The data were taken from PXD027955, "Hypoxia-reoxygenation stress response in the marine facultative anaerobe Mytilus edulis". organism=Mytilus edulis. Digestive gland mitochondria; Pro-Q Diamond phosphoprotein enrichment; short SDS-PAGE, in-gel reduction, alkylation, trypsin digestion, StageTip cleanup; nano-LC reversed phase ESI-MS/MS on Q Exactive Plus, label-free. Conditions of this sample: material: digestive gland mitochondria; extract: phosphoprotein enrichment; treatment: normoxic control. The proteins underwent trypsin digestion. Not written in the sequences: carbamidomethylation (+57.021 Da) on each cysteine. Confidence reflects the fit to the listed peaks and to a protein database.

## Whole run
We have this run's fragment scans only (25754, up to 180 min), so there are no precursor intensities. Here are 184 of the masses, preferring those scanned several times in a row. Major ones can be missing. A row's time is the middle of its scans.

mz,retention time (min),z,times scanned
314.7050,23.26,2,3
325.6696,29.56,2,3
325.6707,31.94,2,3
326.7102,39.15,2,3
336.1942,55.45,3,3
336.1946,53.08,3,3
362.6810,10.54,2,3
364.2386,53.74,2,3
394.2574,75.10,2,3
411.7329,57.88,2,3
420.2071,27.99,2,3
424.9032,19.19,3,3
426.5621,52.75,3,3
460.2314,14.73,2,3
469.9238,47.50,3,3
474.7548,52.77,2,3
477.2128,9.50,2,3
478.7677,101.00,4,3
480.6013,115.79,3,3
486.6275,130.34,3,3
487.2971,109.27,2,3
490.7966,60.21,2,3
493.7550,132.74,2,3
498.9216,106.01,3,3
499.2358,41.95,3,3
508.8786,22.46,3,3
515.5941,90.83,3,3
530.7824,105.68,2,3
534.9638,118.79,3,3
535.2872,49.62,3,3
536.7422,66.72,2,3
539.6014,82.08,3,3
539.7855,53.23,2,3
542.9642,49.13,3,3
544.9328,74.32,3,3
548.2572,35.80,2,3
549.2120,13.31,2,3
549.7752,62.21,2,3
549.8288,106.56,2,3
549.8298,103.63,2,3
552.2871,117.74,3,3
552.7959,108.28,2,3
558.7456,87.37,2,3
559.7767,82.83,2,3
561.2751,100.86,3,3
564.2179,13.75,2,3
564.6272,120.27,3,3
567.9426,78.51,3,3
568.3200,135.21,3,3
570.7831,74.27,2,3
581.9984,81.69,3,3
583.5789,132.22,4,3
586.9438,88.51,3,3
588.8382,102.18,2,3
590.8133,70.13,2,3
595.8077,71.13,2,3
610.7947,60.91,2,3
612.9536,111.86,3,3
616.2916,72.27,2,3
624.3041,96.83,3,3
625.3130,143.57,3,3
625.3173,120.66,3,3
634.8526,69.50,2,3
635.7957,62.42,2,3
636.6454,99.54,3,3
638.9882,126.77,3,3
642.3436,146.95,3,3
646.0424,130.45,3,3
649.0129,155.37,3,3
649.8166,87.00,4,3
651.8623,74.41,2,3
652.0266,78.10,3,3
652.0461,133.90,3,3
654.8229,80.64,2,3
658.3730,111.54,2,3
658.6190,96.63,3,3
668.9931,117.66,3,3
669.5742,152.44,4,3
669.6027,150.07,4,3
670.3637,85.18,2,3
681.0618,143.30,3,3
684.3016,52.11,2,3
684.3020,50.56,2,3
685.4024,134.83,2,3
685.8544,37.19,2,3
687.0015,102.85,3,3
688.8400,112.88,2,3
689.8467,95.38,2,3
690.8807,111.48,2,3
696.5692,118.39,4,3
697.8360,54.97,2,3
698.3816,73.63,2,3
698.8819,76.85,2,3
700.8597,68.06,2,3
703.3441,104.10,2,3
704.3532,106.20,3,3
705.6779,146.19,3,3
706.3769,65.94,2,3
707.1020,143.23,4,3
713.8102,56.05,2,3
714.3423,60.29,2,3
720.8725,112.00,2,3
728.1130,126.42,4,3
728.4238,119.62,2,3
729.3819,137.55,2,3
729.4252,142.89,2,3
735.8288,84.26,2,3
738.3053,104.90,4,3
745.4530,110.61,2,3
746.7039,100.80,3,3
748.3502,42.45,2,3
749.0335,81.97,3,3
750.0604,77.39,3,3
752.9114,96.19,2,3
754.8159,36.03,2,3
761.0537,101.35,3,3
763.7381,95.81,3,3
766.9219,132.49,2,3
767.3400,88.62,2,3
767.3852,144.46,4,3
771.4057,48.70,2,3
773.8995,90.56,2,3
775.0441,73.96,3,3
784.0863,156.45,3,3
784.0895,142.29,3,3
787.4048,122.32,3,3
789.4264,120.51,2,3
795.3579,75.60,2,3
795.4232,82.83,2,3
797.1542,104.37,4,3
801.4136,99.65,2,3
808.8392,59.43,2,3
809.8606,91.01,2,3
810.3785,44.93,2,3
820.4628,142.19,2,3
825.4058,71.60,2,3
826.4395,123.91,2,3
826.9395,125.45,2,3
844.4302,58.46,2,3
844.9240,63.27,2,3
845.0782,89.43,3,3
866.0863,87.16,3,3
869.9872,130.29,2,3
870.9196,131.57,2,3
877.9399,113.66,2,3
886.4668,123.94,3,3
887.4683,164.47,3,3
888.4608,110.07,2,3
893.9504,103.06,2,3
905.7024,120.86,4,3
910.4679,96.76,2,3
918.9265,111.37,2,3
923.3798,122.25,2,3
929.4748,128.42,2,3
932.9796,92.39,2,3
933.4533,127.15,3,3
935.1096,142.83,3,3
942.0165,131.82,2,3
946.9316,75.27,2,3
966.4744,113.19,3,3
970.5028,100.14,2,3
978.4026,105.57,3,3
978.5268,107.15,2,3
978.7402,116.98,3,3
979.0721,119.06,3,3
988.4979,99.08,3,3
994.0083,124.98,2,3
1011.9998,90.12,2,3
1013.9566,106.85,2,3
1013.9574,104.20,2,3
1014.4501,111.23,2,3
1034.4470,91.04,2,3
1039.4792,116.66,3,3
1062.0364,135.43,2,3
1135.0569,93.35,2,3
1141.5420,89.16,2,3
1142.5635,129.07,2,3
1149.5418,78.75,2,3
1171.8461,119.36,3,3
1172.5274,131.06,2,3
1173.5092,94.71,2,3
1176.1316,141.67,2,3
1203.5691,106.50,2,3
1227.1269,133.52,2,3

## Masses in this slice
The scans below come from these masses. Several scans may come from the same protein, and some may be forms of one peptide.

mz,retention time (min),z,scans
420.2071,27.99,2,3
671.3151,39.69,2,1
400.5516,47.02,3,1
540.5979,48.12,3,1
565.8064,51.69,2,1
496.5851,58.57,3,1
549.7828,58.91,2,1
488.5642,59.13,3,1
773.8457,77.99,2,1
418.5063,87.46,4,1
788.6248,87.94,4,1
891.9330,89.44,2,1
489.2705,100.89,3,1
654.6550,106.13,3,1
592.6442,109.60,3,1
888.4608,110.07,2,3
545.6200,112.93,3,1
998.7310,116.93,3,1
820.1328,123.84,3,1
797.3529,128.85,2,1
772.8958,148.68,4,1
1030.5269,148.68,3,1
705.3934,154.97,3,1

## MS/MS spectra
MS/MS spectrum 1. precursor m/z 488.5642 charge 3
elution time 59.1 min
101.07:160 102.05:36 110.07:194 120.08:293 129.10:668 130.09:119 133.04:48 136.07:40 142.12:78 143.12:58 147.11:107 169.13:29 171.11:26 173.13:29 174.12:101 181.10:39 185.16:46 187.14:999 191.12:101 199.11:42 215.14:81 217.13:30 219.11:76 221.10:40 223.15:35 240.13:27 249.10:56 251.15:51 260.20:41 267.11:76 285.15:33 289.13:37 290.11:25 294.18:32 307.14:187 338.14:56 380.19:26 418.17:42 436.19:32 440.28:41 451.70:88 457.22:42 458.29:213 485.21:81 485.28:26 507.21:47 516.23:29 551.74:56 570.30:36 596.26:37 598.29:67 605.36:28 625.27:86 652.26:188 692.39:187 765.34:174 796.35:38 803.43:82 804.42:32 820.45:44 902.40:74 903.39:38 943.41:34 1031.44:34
Peak identities:
y1: 147.11
y2: 307.14
y3: 436.19
y5: 652.26
y6: 765.34
y7: 902.40
y7++: 451.70
y8: 1031.44
y8++: 516.23
y9++: 551.74
y10++: 625.27
b2: 215.14
y1-H2O: 129.10
y1-NH3: 130.09
y2-H2O: 289.13
y2-NH3: 290.11
y3-H2O: 418.17
y8-H2O++: 507.21
a2: 187.14
internal FA-CO: 191.12
internal FA: 219.11
internal HL-CO: 223.15
internal EH-H2O: 249.10
internal HL: 251.15
internal EH: 267.11
internal AEH: 338.14
internal EHL: 380.19
internal FAEH: 485.21
imm E: 102.05
imm H: 110.07
imm F: 120.08
imm C(cam): 133.04
Candidate peptides:
- TIFAEHLSEECK - 99%
From: RP-L3e (MEDL_31145, A0A8S3S6J4)

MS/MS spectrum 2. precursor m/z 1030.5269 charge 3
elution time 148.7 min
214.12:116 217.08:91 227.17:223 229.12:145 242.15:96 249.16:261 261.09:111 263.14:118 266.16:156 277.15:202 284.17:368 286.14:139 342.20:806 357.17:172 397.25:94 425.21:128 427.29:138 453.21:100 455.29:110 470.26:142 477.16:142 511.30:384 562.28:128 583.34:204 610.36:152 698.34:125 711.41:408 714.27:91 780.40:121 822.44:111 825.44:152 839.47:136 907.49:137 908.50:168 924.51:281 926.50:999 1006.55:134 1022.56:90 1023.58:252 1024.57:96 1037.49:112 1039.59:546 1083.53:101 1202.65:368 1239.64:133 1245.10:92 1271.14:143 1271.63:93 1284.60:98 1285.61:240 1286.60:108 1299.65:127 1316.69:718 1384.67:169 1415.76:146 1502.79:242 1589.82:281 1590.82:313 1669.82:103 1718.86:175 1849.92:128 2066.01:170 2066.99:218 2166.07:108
Peak identities:
y2: 284.17
y3: 397.25
y4: 511.30
y5: 610.36
y7: 839.47
y8: 926.50
y9: 1039.59
y10: 1202.65
y11: 1316.69
y12: 1415.76
y13: 1502.79
y14: 1589.82
y15: 1718.86
y16: 1849.92
b2: 227.17
b3: 342.20
b4: 455.29
b5: 583.34
b6: 711.41
b7: 825.44
b8: 924.51
b9: 1023.58
b11: 1239.64
y2-H2O: 266.16
y7-NH3: 822.44
y8-H2O: 908.50
y9-NH3: 1022.56
y22-NH3++: 1245.10
b8-NH3: 907.49
b9-NH3: 1006.55
a4: 427.29
internal NV: 214.12
internal SE: 217.08
internal LD: 229.12
internal LQ: 242.15
internal YL-CO: 249.16
internal EM: 261.09
internal YL: 277.15
internal DLQ: 357.17
internal SEME: 477.16
y14 isotope: 1590.82
Candidate peptides:
- LLDLQQNVVSEMESSVNYLSQTVNIHK as its M+1 isotope - 99%
From: ABI2 (MEDL_44648, A0A8S3TDQ9)

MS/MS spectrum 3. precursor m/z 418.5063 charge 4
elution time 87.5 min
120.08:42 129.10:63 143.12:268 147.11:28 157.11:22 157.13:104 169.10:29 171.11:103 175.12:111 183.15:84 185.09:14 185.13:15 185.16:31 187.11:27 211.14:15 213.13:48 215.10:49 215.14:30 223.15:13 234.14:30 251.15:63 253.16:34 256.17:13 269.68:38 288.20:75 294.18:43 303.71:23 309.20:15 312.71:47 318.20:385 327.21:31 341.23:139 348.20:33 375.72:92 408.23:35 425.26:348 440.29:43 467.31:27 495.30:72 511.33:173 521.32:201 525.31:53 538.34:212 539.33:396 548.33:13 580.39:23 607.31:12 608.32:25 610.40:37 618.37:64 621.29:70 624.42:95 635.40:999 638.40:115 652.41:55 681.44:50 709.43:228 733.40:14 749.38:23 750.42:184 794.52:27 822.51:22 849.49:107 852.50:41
Peak identities:
y1: 175.12
y2: 288.20
y3: 425.26
y3++: 213.13
y4: 538.34
y4++: 269.68
y5: 635.40
y5++: 318.20
y6: 750.42
y6++: 375.72
y7: 849.49
b2: 185.13
b3: 341.23
b5: 539.33
b6: 652.41
b7: 709.43
b8: 822.51
y1-H2O: 157.11
y3-NH3: 408.23
y5-NH3: 618.37
y6-NH3: 733.40
b5-H2O: 521.32
a2: 157.13
a5: 511.33
a6: 624.42
a7: 681.44
a8: 794.52
internal LG-CO: 143.12
internal LG: 171.11
internal PL-CO: 183.15
internal VD-CO: 187.11
internal PL: 211.14
internal VD: 215.10
internal TL: 215.14
internal LH-CO: 223.15
internal LH: 251.15
internal PLH: 348.20
Candidate peptides:
- AIRPTLGIVDPLHLR - 99%
From: hydroxyacid-oxoacid transhydrogenase (MEDL_51402, A0A8S3U136)

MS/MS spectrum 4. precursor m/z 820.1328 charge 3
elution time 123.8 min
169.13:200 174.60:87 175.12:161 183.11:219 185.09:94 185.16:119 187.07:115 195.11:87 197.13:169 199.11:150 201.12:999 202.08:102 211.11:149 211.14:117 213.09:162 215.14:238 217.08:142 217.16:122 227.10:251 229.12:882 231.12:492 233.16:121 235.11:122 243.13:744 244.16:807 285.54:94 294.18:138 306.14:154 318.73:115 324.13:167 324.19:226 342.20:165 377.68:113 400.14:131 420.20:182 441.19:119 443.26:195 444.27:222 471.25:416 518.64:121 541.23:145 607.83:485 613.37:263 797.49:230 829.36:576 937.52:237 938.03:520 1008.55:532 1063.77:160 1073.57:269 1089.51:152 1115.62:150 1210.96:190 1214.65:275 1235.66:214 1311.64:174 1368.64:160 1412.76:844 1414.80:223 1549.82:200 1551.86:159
Peak identities: -
Candidate peptides: no confident match

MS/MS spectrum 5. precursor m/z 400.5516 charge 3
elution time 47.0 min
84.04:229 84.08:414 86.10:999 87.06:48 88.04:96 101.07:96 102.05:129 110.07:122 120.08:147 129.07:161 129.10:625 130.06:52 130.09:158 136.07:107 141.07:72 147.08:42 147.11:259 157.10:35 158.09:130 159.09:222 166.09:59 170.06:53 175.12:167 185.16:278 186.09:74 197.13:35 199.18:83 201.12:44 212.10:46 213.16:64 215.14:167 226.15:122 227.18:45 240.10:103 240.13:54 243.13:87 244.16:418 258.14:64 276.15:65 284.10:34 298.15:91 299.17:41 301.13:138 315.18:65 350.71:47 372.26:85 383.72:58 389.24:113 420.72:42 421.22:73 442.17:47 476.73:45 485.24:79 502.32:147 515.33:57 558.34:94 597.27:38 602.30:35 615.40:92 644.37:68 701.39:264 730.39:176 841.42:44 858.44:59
Peak identities:
y1: 147.11
y2: 244.16
y3: 372.26
y4: 558.34
y6: 730.39
y7: 858.44
b2: 213.16
y1-H2O: 129.10
y1-NH3: 130.09
y2-H2O: 226.15
y7-NH3: 841.42
y7-H2O++: 420.72
y7-NH3++: 421.22
y8-H2O++: 485.24
a2: 185.16
imm E-H2O: 84.04
imm K-NH3: 84.08
imm L/I: 86.10
imm D: 88.04
imm Q: 101.07
imm E: 102.05
imm W: 159.09
Candidate peptides:
- VLEQGDWKPK - 99%
From: Thioredoxin domain-containing protein (MEDL_39395, A0A8S3T5W7)

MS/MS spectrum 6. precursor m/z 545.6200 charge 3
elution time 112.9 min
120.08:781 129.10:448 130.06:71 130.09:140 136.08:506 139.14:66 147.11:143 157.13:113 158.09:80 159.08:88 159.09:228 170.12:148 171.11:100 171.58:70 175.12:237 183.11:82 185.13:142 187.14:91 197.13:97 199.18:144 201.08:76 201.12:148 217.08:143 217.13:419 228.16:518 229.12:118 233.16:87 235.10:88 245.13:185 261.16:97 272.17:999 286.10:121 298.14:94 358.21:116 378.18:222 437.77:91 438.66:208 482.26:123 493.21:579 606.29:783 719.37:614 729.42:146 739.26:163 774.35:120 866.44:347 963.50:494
Peak identities:
y1: 147.11
y3: 378.18
y4: 493.21
y5: 606.29
y6: 719.37
y7: 866.44
y8: 963.50
y8++: 482.26
b2: 185.13
y1-H2O: 129.10
y1-NH3: 130.09
y2-NH3: 201.12
a2: 157.13
internal AS: 159.08
internal SE: 217.08
internal PF-CO: 217.13
internal ID: 229.12
internal FL-CO: 233.16
internal PF: 245.13
internal FL: 261.16
internal LPF: 358.21
imm F: 120.08
Candidate peptides:
- IAASESLPFLIDCAK - 99%
From: IPO5 (MEDL_68270, A0A8S3VRB9)

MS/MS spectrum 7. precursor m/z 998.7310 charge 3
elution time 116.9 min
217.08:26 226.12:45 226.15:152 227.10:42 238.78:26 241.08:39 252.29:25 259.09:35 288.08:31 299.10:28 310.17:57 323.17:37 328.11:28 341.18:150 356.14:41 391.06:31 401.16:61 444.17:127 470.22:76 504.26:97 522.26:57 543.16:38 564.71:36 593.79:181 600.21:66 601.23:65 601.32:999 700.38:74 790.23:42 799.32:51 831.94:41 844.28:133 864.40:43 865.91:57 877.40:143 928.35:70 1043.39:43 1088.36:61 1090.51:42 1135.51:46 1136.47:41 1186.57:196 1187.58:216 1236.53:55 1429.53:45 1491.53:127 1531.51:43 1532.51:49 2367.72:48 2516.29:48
Peak identities: -
Candidate peptides: unknown

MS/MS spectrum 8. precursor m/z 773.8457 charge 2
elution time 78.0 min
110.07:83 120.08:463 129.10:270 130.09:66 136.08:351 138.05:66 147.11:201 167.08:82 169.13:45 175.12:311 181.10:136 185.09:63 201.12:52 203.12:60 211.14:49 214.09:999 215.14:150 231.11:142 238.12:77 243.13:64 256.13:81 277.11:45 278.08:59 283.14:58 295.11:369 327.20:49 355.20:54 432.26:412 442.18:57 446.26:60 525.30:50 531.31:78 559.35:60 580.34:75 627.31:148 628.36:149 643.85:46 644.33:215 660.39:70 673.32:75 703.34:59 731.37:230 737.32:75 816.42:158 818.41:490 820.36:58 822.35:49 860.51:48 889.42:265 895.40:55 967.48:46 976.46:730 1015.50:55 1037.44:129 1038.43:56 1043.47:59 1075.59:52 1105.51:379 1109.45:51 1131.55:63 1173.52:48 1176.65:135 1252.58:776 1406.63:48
Peak identities:
y1: 175.12
y4: 432.26
y6: 644.33
y7: 731.37
y10: 976.46
y11: 1105.51
y12: 1252.58
b2: 295.11
b3: 442.18
y6-NH3: 627.31
b2-CH4SO: 231.11
internal SP-H2O: 167.08
internal SP: 185.09
imm F: 120.08
Candidate peptides:
- FM(+15.99)FESASSPDSGLR - 99%
From: IPO5 (MEDL_68270, A0A8S3VRB9)

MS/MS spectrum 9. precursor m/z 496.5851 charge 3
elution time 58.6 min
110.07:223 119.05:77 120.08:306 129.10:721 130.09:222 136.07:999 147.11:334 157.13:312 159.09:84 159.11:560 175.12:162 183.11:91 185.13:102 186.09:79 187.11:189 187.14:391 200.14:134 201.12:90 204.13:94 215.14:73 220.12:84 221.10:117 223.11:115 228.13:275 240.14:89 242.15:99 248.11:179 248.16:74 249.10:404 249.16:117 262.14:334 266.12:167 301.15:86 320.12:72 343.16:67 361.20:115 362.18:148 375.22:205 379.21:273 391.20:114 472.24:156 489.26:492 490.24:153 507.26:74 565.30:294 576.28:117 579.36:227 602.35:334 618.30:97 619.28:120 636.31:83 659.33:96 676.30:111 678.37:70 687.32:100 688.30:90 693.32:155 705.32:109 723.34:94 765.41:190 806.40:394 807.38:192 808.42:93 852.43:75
Peak identities:
y1: 147.11
y2: 262.14
y3: 375.22
y4: 489.26
y5: 602.35
y6: 765.41
y7: 852.43
b2: 266.12
b3: 379.21
b4: 507.26
b5: 636.31
b6: 723.34
b6++: 362.18
y1-H2O: 129.10
y1-NH3: 130.09
y4-NH3: 472.24
b2-H2O: 248.11
b2-NH3: 249.10
b3-H2O: 361.20
b4-NH3: 490.24
b5-H2O: 618.30
b5-NH3: 619.28
b6-H2O: 705.32
internal IN-CO: 200.14
internal IN: 228.13
internal LQ: 242.15
internal NLD: 343.16
internal YIN: 391.20
imm H: 110.07
imm Y: 136.07
Candidate peptides:
- QHLQESYINLDK - 99%
From: ABI2 (MEDL_44648, A0A8S3TDQ9)

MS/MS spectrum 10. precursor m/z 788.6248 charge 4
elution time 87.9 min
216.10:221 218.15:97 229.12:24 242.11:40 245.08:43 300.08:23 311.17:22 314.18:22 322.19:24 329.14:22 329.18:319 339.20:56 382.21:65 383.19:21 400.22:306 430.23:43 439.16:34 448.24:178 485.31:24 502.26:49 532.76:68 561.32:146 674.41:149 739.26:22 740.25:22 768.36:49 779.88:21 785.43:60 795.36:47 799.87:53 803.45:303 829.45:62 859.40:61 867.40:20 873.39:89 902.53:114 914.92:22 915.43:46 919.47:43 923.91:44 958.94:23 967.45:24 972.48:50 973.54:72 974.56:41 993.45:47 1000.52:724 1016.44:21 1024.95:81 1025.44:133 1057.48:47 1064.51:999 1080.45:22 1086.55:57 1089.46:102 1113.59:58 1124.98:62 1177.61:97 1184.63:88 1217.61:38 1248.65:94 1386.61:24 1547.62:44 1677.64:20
Peak identities:
y2: 218.15
y4: 448.24
y5: 561.32
y6: 674.41
y7: 803.45
y8: 902.53
y9: 973.54
y11: 1217.61
b6: 502.26
b9: 859.40
b10: 972.48
b16++: 799.87
b17++: 873.39
b18++: 923.91
b19++: 967.45
b20++: 1024.95
b21++: 1089.46
b22++: 1124.98
y3-H2O: 329.18
y4-H2O: 430.23
y7-H2O: 785.43
y14-NH3++: 768.36
b3-H2O: 242.11
b18-H2O++: 914.92
b20-NH3++: 1016.44
b21-H2O++: 1080.45
internal AGGK: 314.18
Candidate peptides:
- STAGGKPMEITGTHTEM(+15.99)TSDEAVELITEAK as its M+1 isotope - 99%
From: proton-translocating NAD(P)(+) transhydrogenase (MEDL_67650, A0A8S3VGK0)

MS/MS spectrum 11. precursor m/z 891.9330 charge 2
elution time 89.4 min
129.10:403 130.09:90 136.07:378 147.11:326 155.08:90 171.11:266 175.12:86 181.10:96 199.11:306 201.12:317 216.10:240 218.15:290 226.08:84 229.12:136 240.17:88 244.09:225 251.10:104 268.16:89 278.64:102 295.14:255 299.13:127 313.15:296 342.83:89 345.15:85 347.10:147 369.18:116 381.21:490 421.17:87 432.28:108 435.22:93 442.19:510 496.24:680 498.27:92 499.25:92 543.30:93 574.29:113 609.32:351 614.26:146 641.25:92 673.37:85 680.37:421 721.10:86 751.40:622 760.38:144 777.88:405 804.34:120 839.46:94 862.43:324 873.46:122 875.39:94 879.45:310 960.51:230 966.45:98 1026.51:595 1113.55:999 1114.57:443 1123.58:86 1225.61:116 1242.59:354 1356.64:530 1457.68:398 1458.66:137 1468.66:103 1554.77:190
Peak identities:
y1: 147.11
y2: 218.15
y3: 381.21
y4: 496.24
y5: 609.32
y6: 680.37
y7: 751.40
y8: 879.45
y9: 1026.51
y10: 1113.55
y11: 1242.59
y12: 1356.64
y13: 1457.68
y14: 1554.77
y14++: 777.88
b2: 229.12
y1-H2O: 129.10
y1-NH3: 130.09
y8-NH3: 862.43
a2: 201.12
internal PT-CO: 171.11
internal PT-H2O: 181.10
internal PT: 199.11
internal TN: 216.10
internal NE-H2O: 226.08
internal NE: 244.09
internal PTN-H2O: 295.14
internal PTN: 313.15
internal EPTN: 442.19
imm Y: 136.07
Candidate peptides:
- VEPTNESFQAAIDYAK - 99%
From: hydroxyacid-oxoacid transhydrogenase (MEDL_51402, A0A8S3U136)

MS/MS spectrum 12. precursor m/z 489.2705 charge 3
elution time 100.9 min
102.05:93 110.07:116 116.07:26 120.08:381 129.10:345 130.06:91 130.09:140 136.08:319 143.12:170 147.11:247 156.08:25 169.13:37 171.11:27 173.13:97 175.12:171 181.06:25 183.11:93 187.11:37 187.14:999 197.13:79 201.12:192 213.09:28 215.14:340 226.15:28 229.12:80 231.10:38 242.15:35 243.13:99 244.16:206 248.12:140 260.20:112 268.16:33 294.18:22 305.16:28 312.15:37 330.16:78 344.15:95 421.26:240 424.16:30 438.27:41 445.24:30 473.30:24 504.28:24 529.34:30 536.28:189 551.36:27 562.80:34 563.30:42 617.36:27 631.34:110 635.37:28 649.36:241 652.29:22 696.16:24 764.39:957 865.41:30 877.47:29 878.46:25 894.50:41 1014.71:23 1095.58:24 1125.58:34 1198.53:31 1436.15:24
Peak identities:
y1: 147.11
y2: 260.20
y3++: 187.14
y5: 635.37
y7: 894.50
y9++: 562.80
b2: 243.13
y1-H2O: 129.10
y1-NH3: 130.09
y5-H2O: 617.36
a2: 215.14
internal KDFI: 504.28
imm E: 102.05
imm F: 120.08
y9++ isotope: 563.30
Candidate peptides:
- LEVTEMKDFIIK - 95%
From: Thioredoxin domain-containing protein (MEDL_39395, A0A8S3T5W7)
Likely interfering peptide: TLDIDVFR [z=2] - y1 175.12, b3 330.16, y3 421.26, y4 536.28, y5 649.36, y6 764.39, y7 877.47

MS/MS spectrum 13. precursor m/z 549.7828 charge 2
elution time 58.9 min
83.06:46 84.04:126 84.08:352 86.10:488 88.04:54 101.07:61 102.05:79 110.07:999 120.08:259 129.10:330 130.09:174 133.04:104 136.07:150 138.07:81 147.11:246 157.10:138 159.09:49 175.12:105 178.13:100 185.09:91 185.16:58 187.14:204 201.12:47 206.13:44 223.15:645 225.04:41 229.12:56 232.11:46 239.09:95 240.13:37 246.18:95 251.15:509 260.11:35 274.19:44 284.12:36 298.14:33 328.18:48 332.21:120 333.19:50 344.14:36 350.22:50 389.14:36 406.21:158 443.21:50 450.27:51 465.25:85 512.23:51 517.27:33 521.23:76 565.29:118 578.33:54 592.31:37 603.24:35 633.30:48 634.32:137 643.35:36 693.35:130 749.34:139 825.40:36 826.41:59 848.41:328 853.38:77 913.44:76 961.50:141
Peak identities:
y1: 147.11
y2: 246.18
y3: 406.21
y5: 634.32
y6: 749.34
y7: 848.41
y8: 961.50
b2: 251.15
b3: 350.22
b4: 465.25
b5: 578.33
b6: 693.35
b7: 853.38
y1-H2O: 129.10
y1-NH3: 130.09
b3-H2O: 332.21
a2: 223.15
internal DL-CO: 201.12
internal DL: 229.12
internal CV-CO: 232.11
internal CV: 260.11
internal LVD: 328.18
internal DLD: 344.14
internal LDC: 389.14
internal VDLD: 443.21
imm K-NH3: 84.08
imm L/I: 86.10
imm D: 88.04
imm H: 110.07
imm C(cam): 133.04
Candidate peptides:
- HLVDLDCVK - 99%
From: hydroxyacid-oxoacid transhydrogenase (MEDL_51402, A0A8S3U136)

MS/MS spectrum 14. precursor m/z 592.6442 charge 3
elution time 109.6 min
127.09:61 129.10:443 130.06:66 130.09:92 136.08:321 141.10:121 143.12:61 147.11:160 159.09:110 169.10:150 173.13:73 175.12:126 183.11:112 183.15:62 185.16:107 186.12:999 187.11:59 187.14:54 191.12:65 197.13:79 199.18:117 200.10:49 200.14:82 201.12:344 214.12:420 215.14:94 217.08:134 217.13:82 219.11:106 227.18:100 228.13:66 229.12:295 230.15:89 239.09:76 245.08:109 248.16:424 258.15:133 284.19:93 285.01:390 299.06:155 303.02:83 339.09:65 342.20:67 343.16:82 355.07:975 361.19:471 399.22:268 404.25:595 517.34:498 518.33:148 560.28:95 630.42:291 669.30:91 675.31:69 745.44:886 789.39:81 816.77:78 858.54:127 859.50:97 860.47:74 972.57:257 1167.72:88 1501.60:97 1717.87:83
Peak identities:
y1: 147.11
y2: 248.16
y4: 404.25
y5: 517.34
y6: 630.42
y7: 745.44
y8: 858.54
y9: 972.57
b2: 214.12
b3: 361.19
b5: 560.28
b6: 675.31
y1-H2O: 129.10
y1-NH3: 130.09
y2-H2O: 230.15
a2: 186.12
internal VT-CO: 173.13
internal VT-H2O: 183.11
internal FA-CO: 191.12
internal II-CO: 199.18
internal AQ: 200.10
internal NI-CO: 200.14
internal VT: 201.12
internal DE-CO: 217.08
internal FA: 219.11
internal II: 227.18
internal NI: 228.13
internal ID: 229.12
internal DE: 245.08
internal GVT: 258.15
internal IIG: 284.19
internal NID: 343.16
internal DIIG: 399.22
Candidate peptides:
- NVFAQDENIDIIGVTK - 99%
From: RP-L3e (MEDL_31145, A0A8S3S6J4)

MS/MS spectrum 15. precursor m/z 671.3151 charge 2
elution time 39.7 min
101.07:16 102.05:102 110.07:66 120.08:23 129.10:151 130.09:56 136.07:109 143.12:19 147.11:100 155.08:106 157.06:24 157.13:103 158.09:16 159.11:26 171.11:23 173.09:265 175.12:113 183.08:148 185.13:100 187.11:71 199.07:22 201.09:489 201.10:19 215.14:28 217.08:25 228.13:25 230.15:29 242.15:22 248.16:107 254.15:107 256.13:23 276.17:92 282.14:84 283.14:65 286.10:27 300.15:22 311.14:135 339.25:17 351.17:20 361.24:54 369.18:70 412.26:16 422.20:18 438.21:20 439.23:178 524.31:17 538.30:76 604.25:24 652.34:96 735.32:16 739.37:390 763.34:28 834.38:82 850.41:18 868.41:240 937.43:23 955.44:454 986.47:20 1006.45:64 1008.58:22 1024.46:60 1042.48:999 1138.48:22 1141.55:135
Peak identities:
y1: 175.12
y2: 276.17
y3: 439.23
y4: 538.30
y5: 652.34
y6: 739.37
y7: 868.41
y8: 955.44
y9: 1042.48
y10: 1141.55
b2: 201.09
b3: 300.15
y1-NH3: 158.09
y3-NH3: 422.20
y7-H2O: 850.41
y8-H2O: 937.43
y9-H2O: 1024.46
b2-H2O: 183.08
b3-H2O: 282.14
b4-H2O: 369.18
a1: 102.05
a2: 173.09
internal AV-CO: 143.12
internal VS-CO: 159.11
internal AV: 171.11
internal VS: 187.11
internal SE-H2O: 199.07
internal SE: 217.08
imm Y: 136.07
Candidate peptides:
- EAVSSESNVYTR - 99%
From: IPO5 (MEDL_68270, A0A8S3VRB9)

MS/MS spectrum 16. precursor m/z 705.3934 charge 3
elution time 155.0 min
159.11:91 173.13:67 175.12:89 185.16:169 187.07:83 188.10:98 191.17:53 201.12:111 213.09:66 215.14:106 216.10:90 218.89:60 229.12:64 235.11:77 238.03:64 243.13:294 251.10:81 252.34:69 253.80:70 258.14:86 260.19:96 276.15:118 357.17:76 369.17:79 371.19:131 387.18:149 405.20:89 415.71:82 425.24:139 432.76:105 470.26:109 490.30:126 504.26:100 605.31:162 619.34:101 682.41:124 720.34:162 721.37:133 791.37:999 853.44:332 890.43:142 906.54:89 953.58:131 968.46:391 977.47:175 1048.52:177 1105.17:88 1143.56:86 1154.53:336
Peak identities:
y2: 276.15
y3: 405.20
y4: 504.26
y5: 605.31
y6: 720.34
y7: 791.37
y8: 890.43
y9: 977.47
y10: 1048.52
b6: 682.41
y2-H2O: 258.14
y3-H2O: 387.18
a2: 185.16
internal VT-CO: 173.13
internal AD: 187.07
internal VT: 201.12
internal LE-CO: 215.14
internal VE: 229.12
internal LE: 243.13
internal EQV: 357.17
internal VLEQ: 470.26
Candidate peptides:
- LVLEQVVTALASVADTVEEK - 99%
From: IPO5 (MEDL_68270, A0A8S3VRB9)

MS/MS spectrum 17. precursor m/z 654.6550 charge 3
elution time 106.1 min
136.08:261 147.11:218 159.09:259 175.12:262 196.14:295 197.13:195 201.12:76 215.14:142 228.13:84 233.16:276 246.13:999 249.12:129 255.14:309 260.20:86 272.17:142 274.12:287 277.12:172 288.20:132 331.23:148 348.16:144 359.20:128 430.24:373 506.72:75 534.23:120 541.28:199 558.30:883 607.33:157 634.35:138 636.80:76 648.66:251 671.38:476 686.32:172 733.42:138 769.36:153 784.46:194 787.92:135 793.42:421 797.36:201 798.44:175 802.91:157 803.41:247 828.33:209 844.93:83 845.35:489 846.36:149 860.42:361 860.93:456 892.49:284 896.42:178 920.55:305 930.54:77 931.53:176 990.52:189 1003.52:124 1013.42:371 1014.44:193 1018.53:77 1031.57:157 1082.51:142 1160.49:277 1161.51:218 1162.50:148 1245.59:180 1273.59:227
Peak identities:
y1: 147.11
y2: 260.20
y3: 331.23
y6: 793.42
y7: 892.49
y14++: 844.93
b2: 274.12
b7: 845.35
y8-NH3: 1003.52
b7-NH3: 828.33
a2: 246.13
internal FEA: 348.16
internal WFEA: 534.23
imm W: 159.09
Candidate peptides:
- CLADRDNPQVWFEAIK - 99%
From: IPO5 (MEDL_68270, A0A8S3VRB9)

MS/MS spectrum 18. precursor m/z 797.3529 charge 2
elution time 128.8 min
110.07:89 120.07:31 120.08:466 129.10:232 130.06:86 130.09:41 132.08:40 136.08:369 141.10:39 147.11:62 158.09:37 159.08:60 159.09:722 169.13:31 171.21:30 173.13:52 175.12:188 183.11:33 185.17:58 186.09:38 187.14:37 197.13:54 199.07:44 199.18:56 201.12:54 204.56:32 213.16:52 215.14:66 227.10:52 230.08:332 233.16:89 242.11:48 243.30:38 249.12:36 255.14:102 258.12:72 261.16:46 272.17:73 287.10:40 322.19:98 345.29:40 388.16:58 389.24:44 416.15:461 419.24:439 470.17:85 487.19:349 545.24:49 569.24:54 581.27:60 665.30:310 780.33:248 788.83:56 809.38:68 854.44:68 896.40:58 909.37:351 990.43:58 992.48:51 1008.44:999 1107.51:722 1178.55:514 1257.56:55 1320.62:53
Peak identities:
y1: 175.12
y2: 272.17
y3: 419.24
y5: 665.30
y6: 780.33
y7: 909.37
y8: 1008.44
y9: 1107.51
y10: 1178.55
b2: 230.08
b3: 416.15
b4: 487.19
y1-NH3: 158.09
y2-NH3: 255.14
y8-H2O: 990.43
b4-NH3: 470.17
a3: 388.16
p-NH3++: 788.83
internal WA: 258.12
imm F: 120.08
imm W: 159.09
Candidate peptides:
- DNWAVVEDMDFPR - 99%
From: Eukaryotic translation initiation factor 3 subunit D (MEDL_13177, A0A8S3QU21)

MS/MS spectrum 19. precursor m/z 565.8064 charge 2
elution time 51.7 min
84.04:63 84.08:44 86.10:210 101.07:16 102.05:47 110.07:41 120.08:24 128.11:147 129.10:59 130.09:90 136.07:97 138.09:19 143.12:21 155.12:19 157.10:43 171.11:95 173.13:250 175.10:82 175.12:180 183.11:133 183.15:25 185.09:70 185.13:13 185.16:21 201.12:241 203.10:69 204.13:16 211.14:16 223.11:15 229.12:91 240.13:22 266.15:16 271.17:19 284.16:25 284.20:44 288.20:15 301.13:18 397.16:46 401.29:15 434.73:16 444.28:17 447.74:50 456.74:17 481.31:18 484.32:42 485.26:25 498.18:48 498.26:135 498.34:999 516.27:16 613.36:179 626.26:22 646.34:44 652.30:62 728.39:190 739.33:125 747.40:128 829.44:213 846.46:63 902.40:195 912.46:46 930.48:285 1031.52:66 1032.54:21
Peak identities:
y1: 175.12
y2: 288.20
y3: 401.29
y4: 498.34
y5: 613.36
y6: 728.39
y7: 829.44
y8: 930.48
y9: 1031.52
y9++: 516.27
b2: 201.12
y2-NH3: 271.17
y4-NH3: 481.31
y8-H2O++: 456.74
b2-H2O: 183.11
b3-H2O: 284.16
a2: 173.13
internal PI-CO: 183.15
internal TT-H2O: 185.09
internal TT: 203.10
internal PI: 211.14
imm L/I: 86.10
Candidate peptides:
- VTTTDDPIIR - 99%
From: Eukaryotic translation initiation factor 3 subunit D (MEDL_13177, A0A8S3QU21)

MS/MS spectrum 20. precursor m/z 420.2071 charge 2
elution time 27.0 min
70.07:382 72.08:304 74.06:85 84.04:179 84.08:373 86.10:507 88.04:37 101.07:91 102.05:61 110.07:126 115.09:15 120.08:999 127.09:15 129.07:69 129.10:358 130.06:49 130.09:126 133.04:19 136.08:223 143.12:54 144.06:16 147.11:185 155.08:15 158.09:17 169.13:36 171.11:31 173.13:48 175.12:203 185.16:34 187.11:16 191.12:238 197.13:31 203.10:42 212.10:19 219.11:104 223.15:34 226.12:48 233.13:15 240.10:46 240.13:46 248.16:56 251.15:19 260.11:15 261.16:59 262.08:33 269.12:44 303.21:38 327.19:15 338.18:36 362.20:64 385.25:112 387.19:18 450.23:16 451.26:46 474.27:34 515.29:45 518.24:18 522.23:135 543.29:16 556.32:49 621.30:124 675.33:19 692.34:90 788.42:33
Peak identities:
y1: 147.11
y2: 261.16
y3: 362.20
y4: 522.23
y5: 621.30
y6: 692.34
b2: 219.11
y1-H2O: 129.10
y1-NH3: 130.09
a2: 191.12
imm V: 72.08
imm T: 74.06
imm K-NH3: 84.08
imm F: 120.08
imm C(cam): 133.04
Candidate peptides:
- FAVCTNK - 99%
From: Thioredoxin domain-containing protein (MEDL_39395, A0A8S3T5W7)

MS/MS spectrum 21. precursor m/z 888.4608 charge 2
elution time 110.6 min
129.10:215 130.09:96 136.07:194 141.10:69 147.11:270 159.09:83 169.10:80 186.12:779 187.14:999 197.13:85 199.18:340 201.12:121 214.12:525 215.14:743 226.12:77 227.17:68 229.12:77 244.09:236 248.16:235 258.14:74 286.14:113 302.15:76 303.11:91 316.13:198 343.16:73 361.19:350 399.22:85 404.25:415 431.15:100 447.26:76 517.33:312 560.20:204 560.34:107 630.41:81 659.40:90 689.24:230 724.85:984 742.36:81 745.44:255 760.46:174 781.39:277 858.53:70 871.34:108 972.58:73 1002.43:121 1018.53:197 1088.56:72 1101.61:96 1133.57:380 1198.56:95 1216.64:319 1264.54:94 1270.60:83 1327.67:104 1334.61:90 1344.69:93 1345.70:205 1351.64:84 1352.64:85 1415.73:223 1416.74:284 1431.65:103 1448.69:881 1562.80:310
The same neutral mass as scan 14, at another charge. Shared peaks include scan 14's b3, y1, y2, y4, y5, y6, y7 and y8.
Peak identities:
y1: 147.11
y2: 248.16
y4: 404.25
y5: 517.33
y6: 630.41
y7: 745.44
y8: 858.53
y10: 1101.61
y11: 1216.64
y12: 1344.69
y13: 1415.73
y14: 1562.80
b2: 214.12
b3: 361.19
y1-H2O: 129.10
y1-NH3: 130.09
y12-NH3: 1327.67
a2: 186.12
internal GVT: 258.14
internal DIIG: 399.22
y13 isotope: 1416.74
Candidate peptides:
- NVFAQDENIDIIGVTK - 99%
From: RP-L3e (MEDL_31145, A0A8S3S6J4)

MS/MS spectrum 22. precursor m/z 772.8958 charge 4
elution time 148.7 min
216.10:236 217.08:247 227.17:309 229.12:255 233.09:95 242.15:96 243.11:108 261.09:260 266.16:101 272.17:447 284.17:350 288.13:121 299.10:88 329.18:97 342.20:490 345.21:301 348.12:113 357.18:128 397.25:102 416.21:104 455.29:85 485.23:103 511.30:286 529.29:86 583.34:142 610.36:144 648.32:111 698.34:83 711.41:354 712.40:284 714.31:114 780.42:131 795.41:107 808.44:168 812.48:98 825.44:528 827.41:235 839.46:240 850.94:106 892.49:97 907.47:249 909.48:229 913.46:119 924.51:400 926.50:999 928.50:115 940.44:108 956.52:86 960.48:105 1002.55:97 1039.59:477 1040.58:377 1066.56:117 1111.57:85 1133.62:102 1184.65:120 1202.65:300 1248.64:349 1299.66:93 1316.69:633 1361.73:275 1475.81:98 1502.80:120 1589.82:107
Peak identities:
y2: 284.17
y3: 397.25
y4: 511.30
y5: 610.36
y7: 839.46
y8: 926.50
y9: 1039.59
y10: 1202.65
y11: 1316.69
y13: 1502.80
y14: 1589.82
y14++: 795.41
b2: 227.17
b3: 342.20
b4: 455.29
b5: 583.34
b6: 711.41
b7: 825.44
b8: 924.51
y2-H2O: 266.16
y8-NH3: 909.48
y10-H2O: 1184.65
y11-NH3: 1299.66
y15-H2O++: 850.94
b8-NH3: 907.47
internal SE: 217.08
internal LD: 229.12
internal EM-CO: 233.09
internal LQ: 242.15
internal QN: 243.11
internal EM: 261.09
internal LSQ: 329.18
internal SEM: 348.12
internal DLQ: 357.18
internal SQTV: 416.21
internal DLQQ: 485.23
Candidate peptides:
- LLDLQQNVVSEMESSVNYLSQTVNIHK - 99%
From: ABI2 (MEDL_44648, A0A8S3TDQ9)

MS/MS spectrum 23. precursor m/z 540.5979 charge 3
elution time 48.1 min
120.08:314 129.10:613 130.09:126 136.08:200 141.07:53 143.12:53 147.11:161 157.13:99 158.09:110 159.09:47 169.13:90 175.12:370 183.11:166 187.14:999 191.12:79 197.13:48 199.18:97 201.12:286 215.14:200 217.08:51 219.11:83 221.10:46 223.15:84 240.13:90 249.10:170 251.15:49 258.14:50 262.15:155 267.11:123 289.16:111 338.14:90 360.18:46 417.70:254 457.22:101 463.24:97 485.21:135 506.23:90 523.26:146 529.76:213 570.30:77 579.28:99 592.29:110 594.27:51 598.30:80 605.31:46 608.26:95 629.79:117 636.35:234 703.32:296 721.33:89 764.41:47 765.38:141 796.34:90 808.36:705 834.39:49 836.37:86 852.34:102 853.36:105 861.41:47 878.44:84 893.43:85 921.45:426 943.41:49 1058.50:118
Against scan 1, the neutral mass is about 156.10 Da heavier. Shared peaks include scan 1's b2. Moved by the same mass: that scan's y2 to 463.24 (y3 here), y3 to 592.29 (y4 here), y5 to 808.36 (y6 here), y6 to 921.45 (y7 here), y7 to 1058.50 (y8 here).
Peak identities:
y1: 175.12
y3: 463.24
y4: 592.29
y5: 721.33
y6: 808.36
y7: 921.45
y8: 1058.50
y8++: 529.76
y9++: 594.27
y10++: 629.79
y11++: 703.32
b2: 215.14
b10++: 579.28
y1-NH3: 158.09
b2-H2O: 197.13
a2: 187.14
internal LS-H2O: 183.11
internal FA-CO: 191.12
internal LS: 201.12
internal SE: 217.08
internal FA: 219.11
internal HL-CO: 223.15
internal EH-H2O: 249.10
internal HL: 251.15
internal EH: 267.11
internal AEH: 338.14
internal FAEH: 485.21
imm F: 120.08
Candidate peptides:
- TIFAEHLSEECKR - 99%
From: RP-L3e (MEDL_31145, A0A8S3S6J4)

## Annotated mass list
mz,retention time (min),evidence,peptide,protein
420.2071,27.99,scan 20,FAVCTNK,Thioredoxin domain-containing protein (A0A8S3T5W7)
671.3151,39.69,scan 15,EAVSSESNVYTR,IPO5 (A0A8S3VRB9)
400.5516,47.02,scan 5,VLEQGDWKPK,Thioredoxin domain-containing protein (A0A8S3T5W7)
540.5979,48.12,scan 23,TIFAEHLSEECKR,RP-L3e (A0A8S3S6J4)
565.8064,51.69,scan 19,VTTTDDPIIR,Eukaryotic translation initiation factor 3 subunit D (A0A8S3QU21)
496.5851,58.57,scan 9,QHLQESYINLDK,ABI2 (A0A8S3TDQ9)
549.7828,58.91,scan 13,HLVDLDCVK,hydroxyacid-oxoacid transhydrogenase (A0A8S3U136)
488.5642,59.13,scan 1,TIFAEHLSEECK,RP-L3e (A0A8S3S6J4)
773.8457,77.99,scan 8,FM(+15.99)FESASSPDSGLR,IPO5 (A0A8S3VRB9)
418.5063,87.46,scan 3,AIRPTLGIVDPLHLR,hydroxyacid-oxoacid transhydrogenase (A0A8S3U136)
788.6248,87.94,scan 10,STAGGKPMEITGTHTEM(+15.99)TSDEAVELITEAK as its M+1 isotope,proton-translocating NAD(P)(+) transhydrogenase (A0A8S3VGK0)
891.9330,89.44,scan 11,VEPTNESFQAAIDYAK,hydroxyacid-oxoacid transhydrogenase (A0A8S3U136)
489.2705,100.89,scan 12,LEVTEMKDFIIK,Thioredoxin domain-containing protein (A0A8S3T5W7)
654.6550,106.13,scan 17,CLADRDNPQVWFEAIK,IPO5 (A0A8S3VRB9)
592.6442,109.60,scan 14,NVFAQDENIDIIGVTK,RP-L3e (A0A8S3S6J4)
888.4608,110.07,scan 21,NVFAQDENIDIIGVTK,RP-L3e (A0A8S3S6J4)
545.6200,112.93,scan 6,IAASESLPFLIDCAK,IPO5 (A0A8S3VRB9)
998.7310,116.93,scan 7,unassigned,-
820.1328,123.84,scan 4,unassigned,-
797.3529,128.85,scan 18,DNWAVVEDMDFPR,Eukaryotic translation initiation factor 3 subunit D (A0A8S3QU21)
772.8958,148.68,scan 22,LLDLQQNVVSEMESSVNYLSQTVNIHK,ABI2 (A0A8S3TDQ9)
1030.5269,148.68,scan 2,LLDLQQNVVSEMESSVNYLSQTVNIHK as its M+1 isotope,ABI2 (A0A8S3TDQ9)
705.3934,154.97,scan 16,LVLEQVVTALASVADTVEEK,IPO5 (A0A8S3VRB9)

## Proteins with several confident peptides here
- Scans 1, 14, 21 and 23: 3 peptides of RP-L3e (MEDL_31145, A0A8S3S6J4). These scans cover residues 104-116 and 209-224 of its 403 residues.
- Scans 2, 9 and 22: 2 peptides of ABI2 (MEDL_44648, A0A8S3TDQ9). These scans cover residues 17-28 and 75-101 of its 433 residues.
- Scans 3, 11 and 13: 3 peptides of hydroxyacid-oxoacid transhydrogenase (MEDL_51402, A0A8S3U136). These scans cover residues 70-78, 99-114 and 202-216 of its 478 residues.
- Scans 5, 12 and 20: 3 peptides of Thioredoxin domain-containing protein (MEDL_39395, A0A8S3T5W7). These scans cover residues 165-171, 590-601 and 724-733 of its 864 residues.
- Scans 6, 8, 15, 16 and 17: 5 peptides of IPO5 (MEDL_68270, A0A8S3VRB9). These scans cover residues 132-145, 177-192, 504-523, 718-732 and 1046-1057 of its 1093 residues.
- Scans 18 and 19: 2 peptides of Eukaryotic translation initiation factor 3 subunit D (MEDL_13177, A0A8S3QU21). These scans cover residues 169-181 and 230-239 of its 564 residues.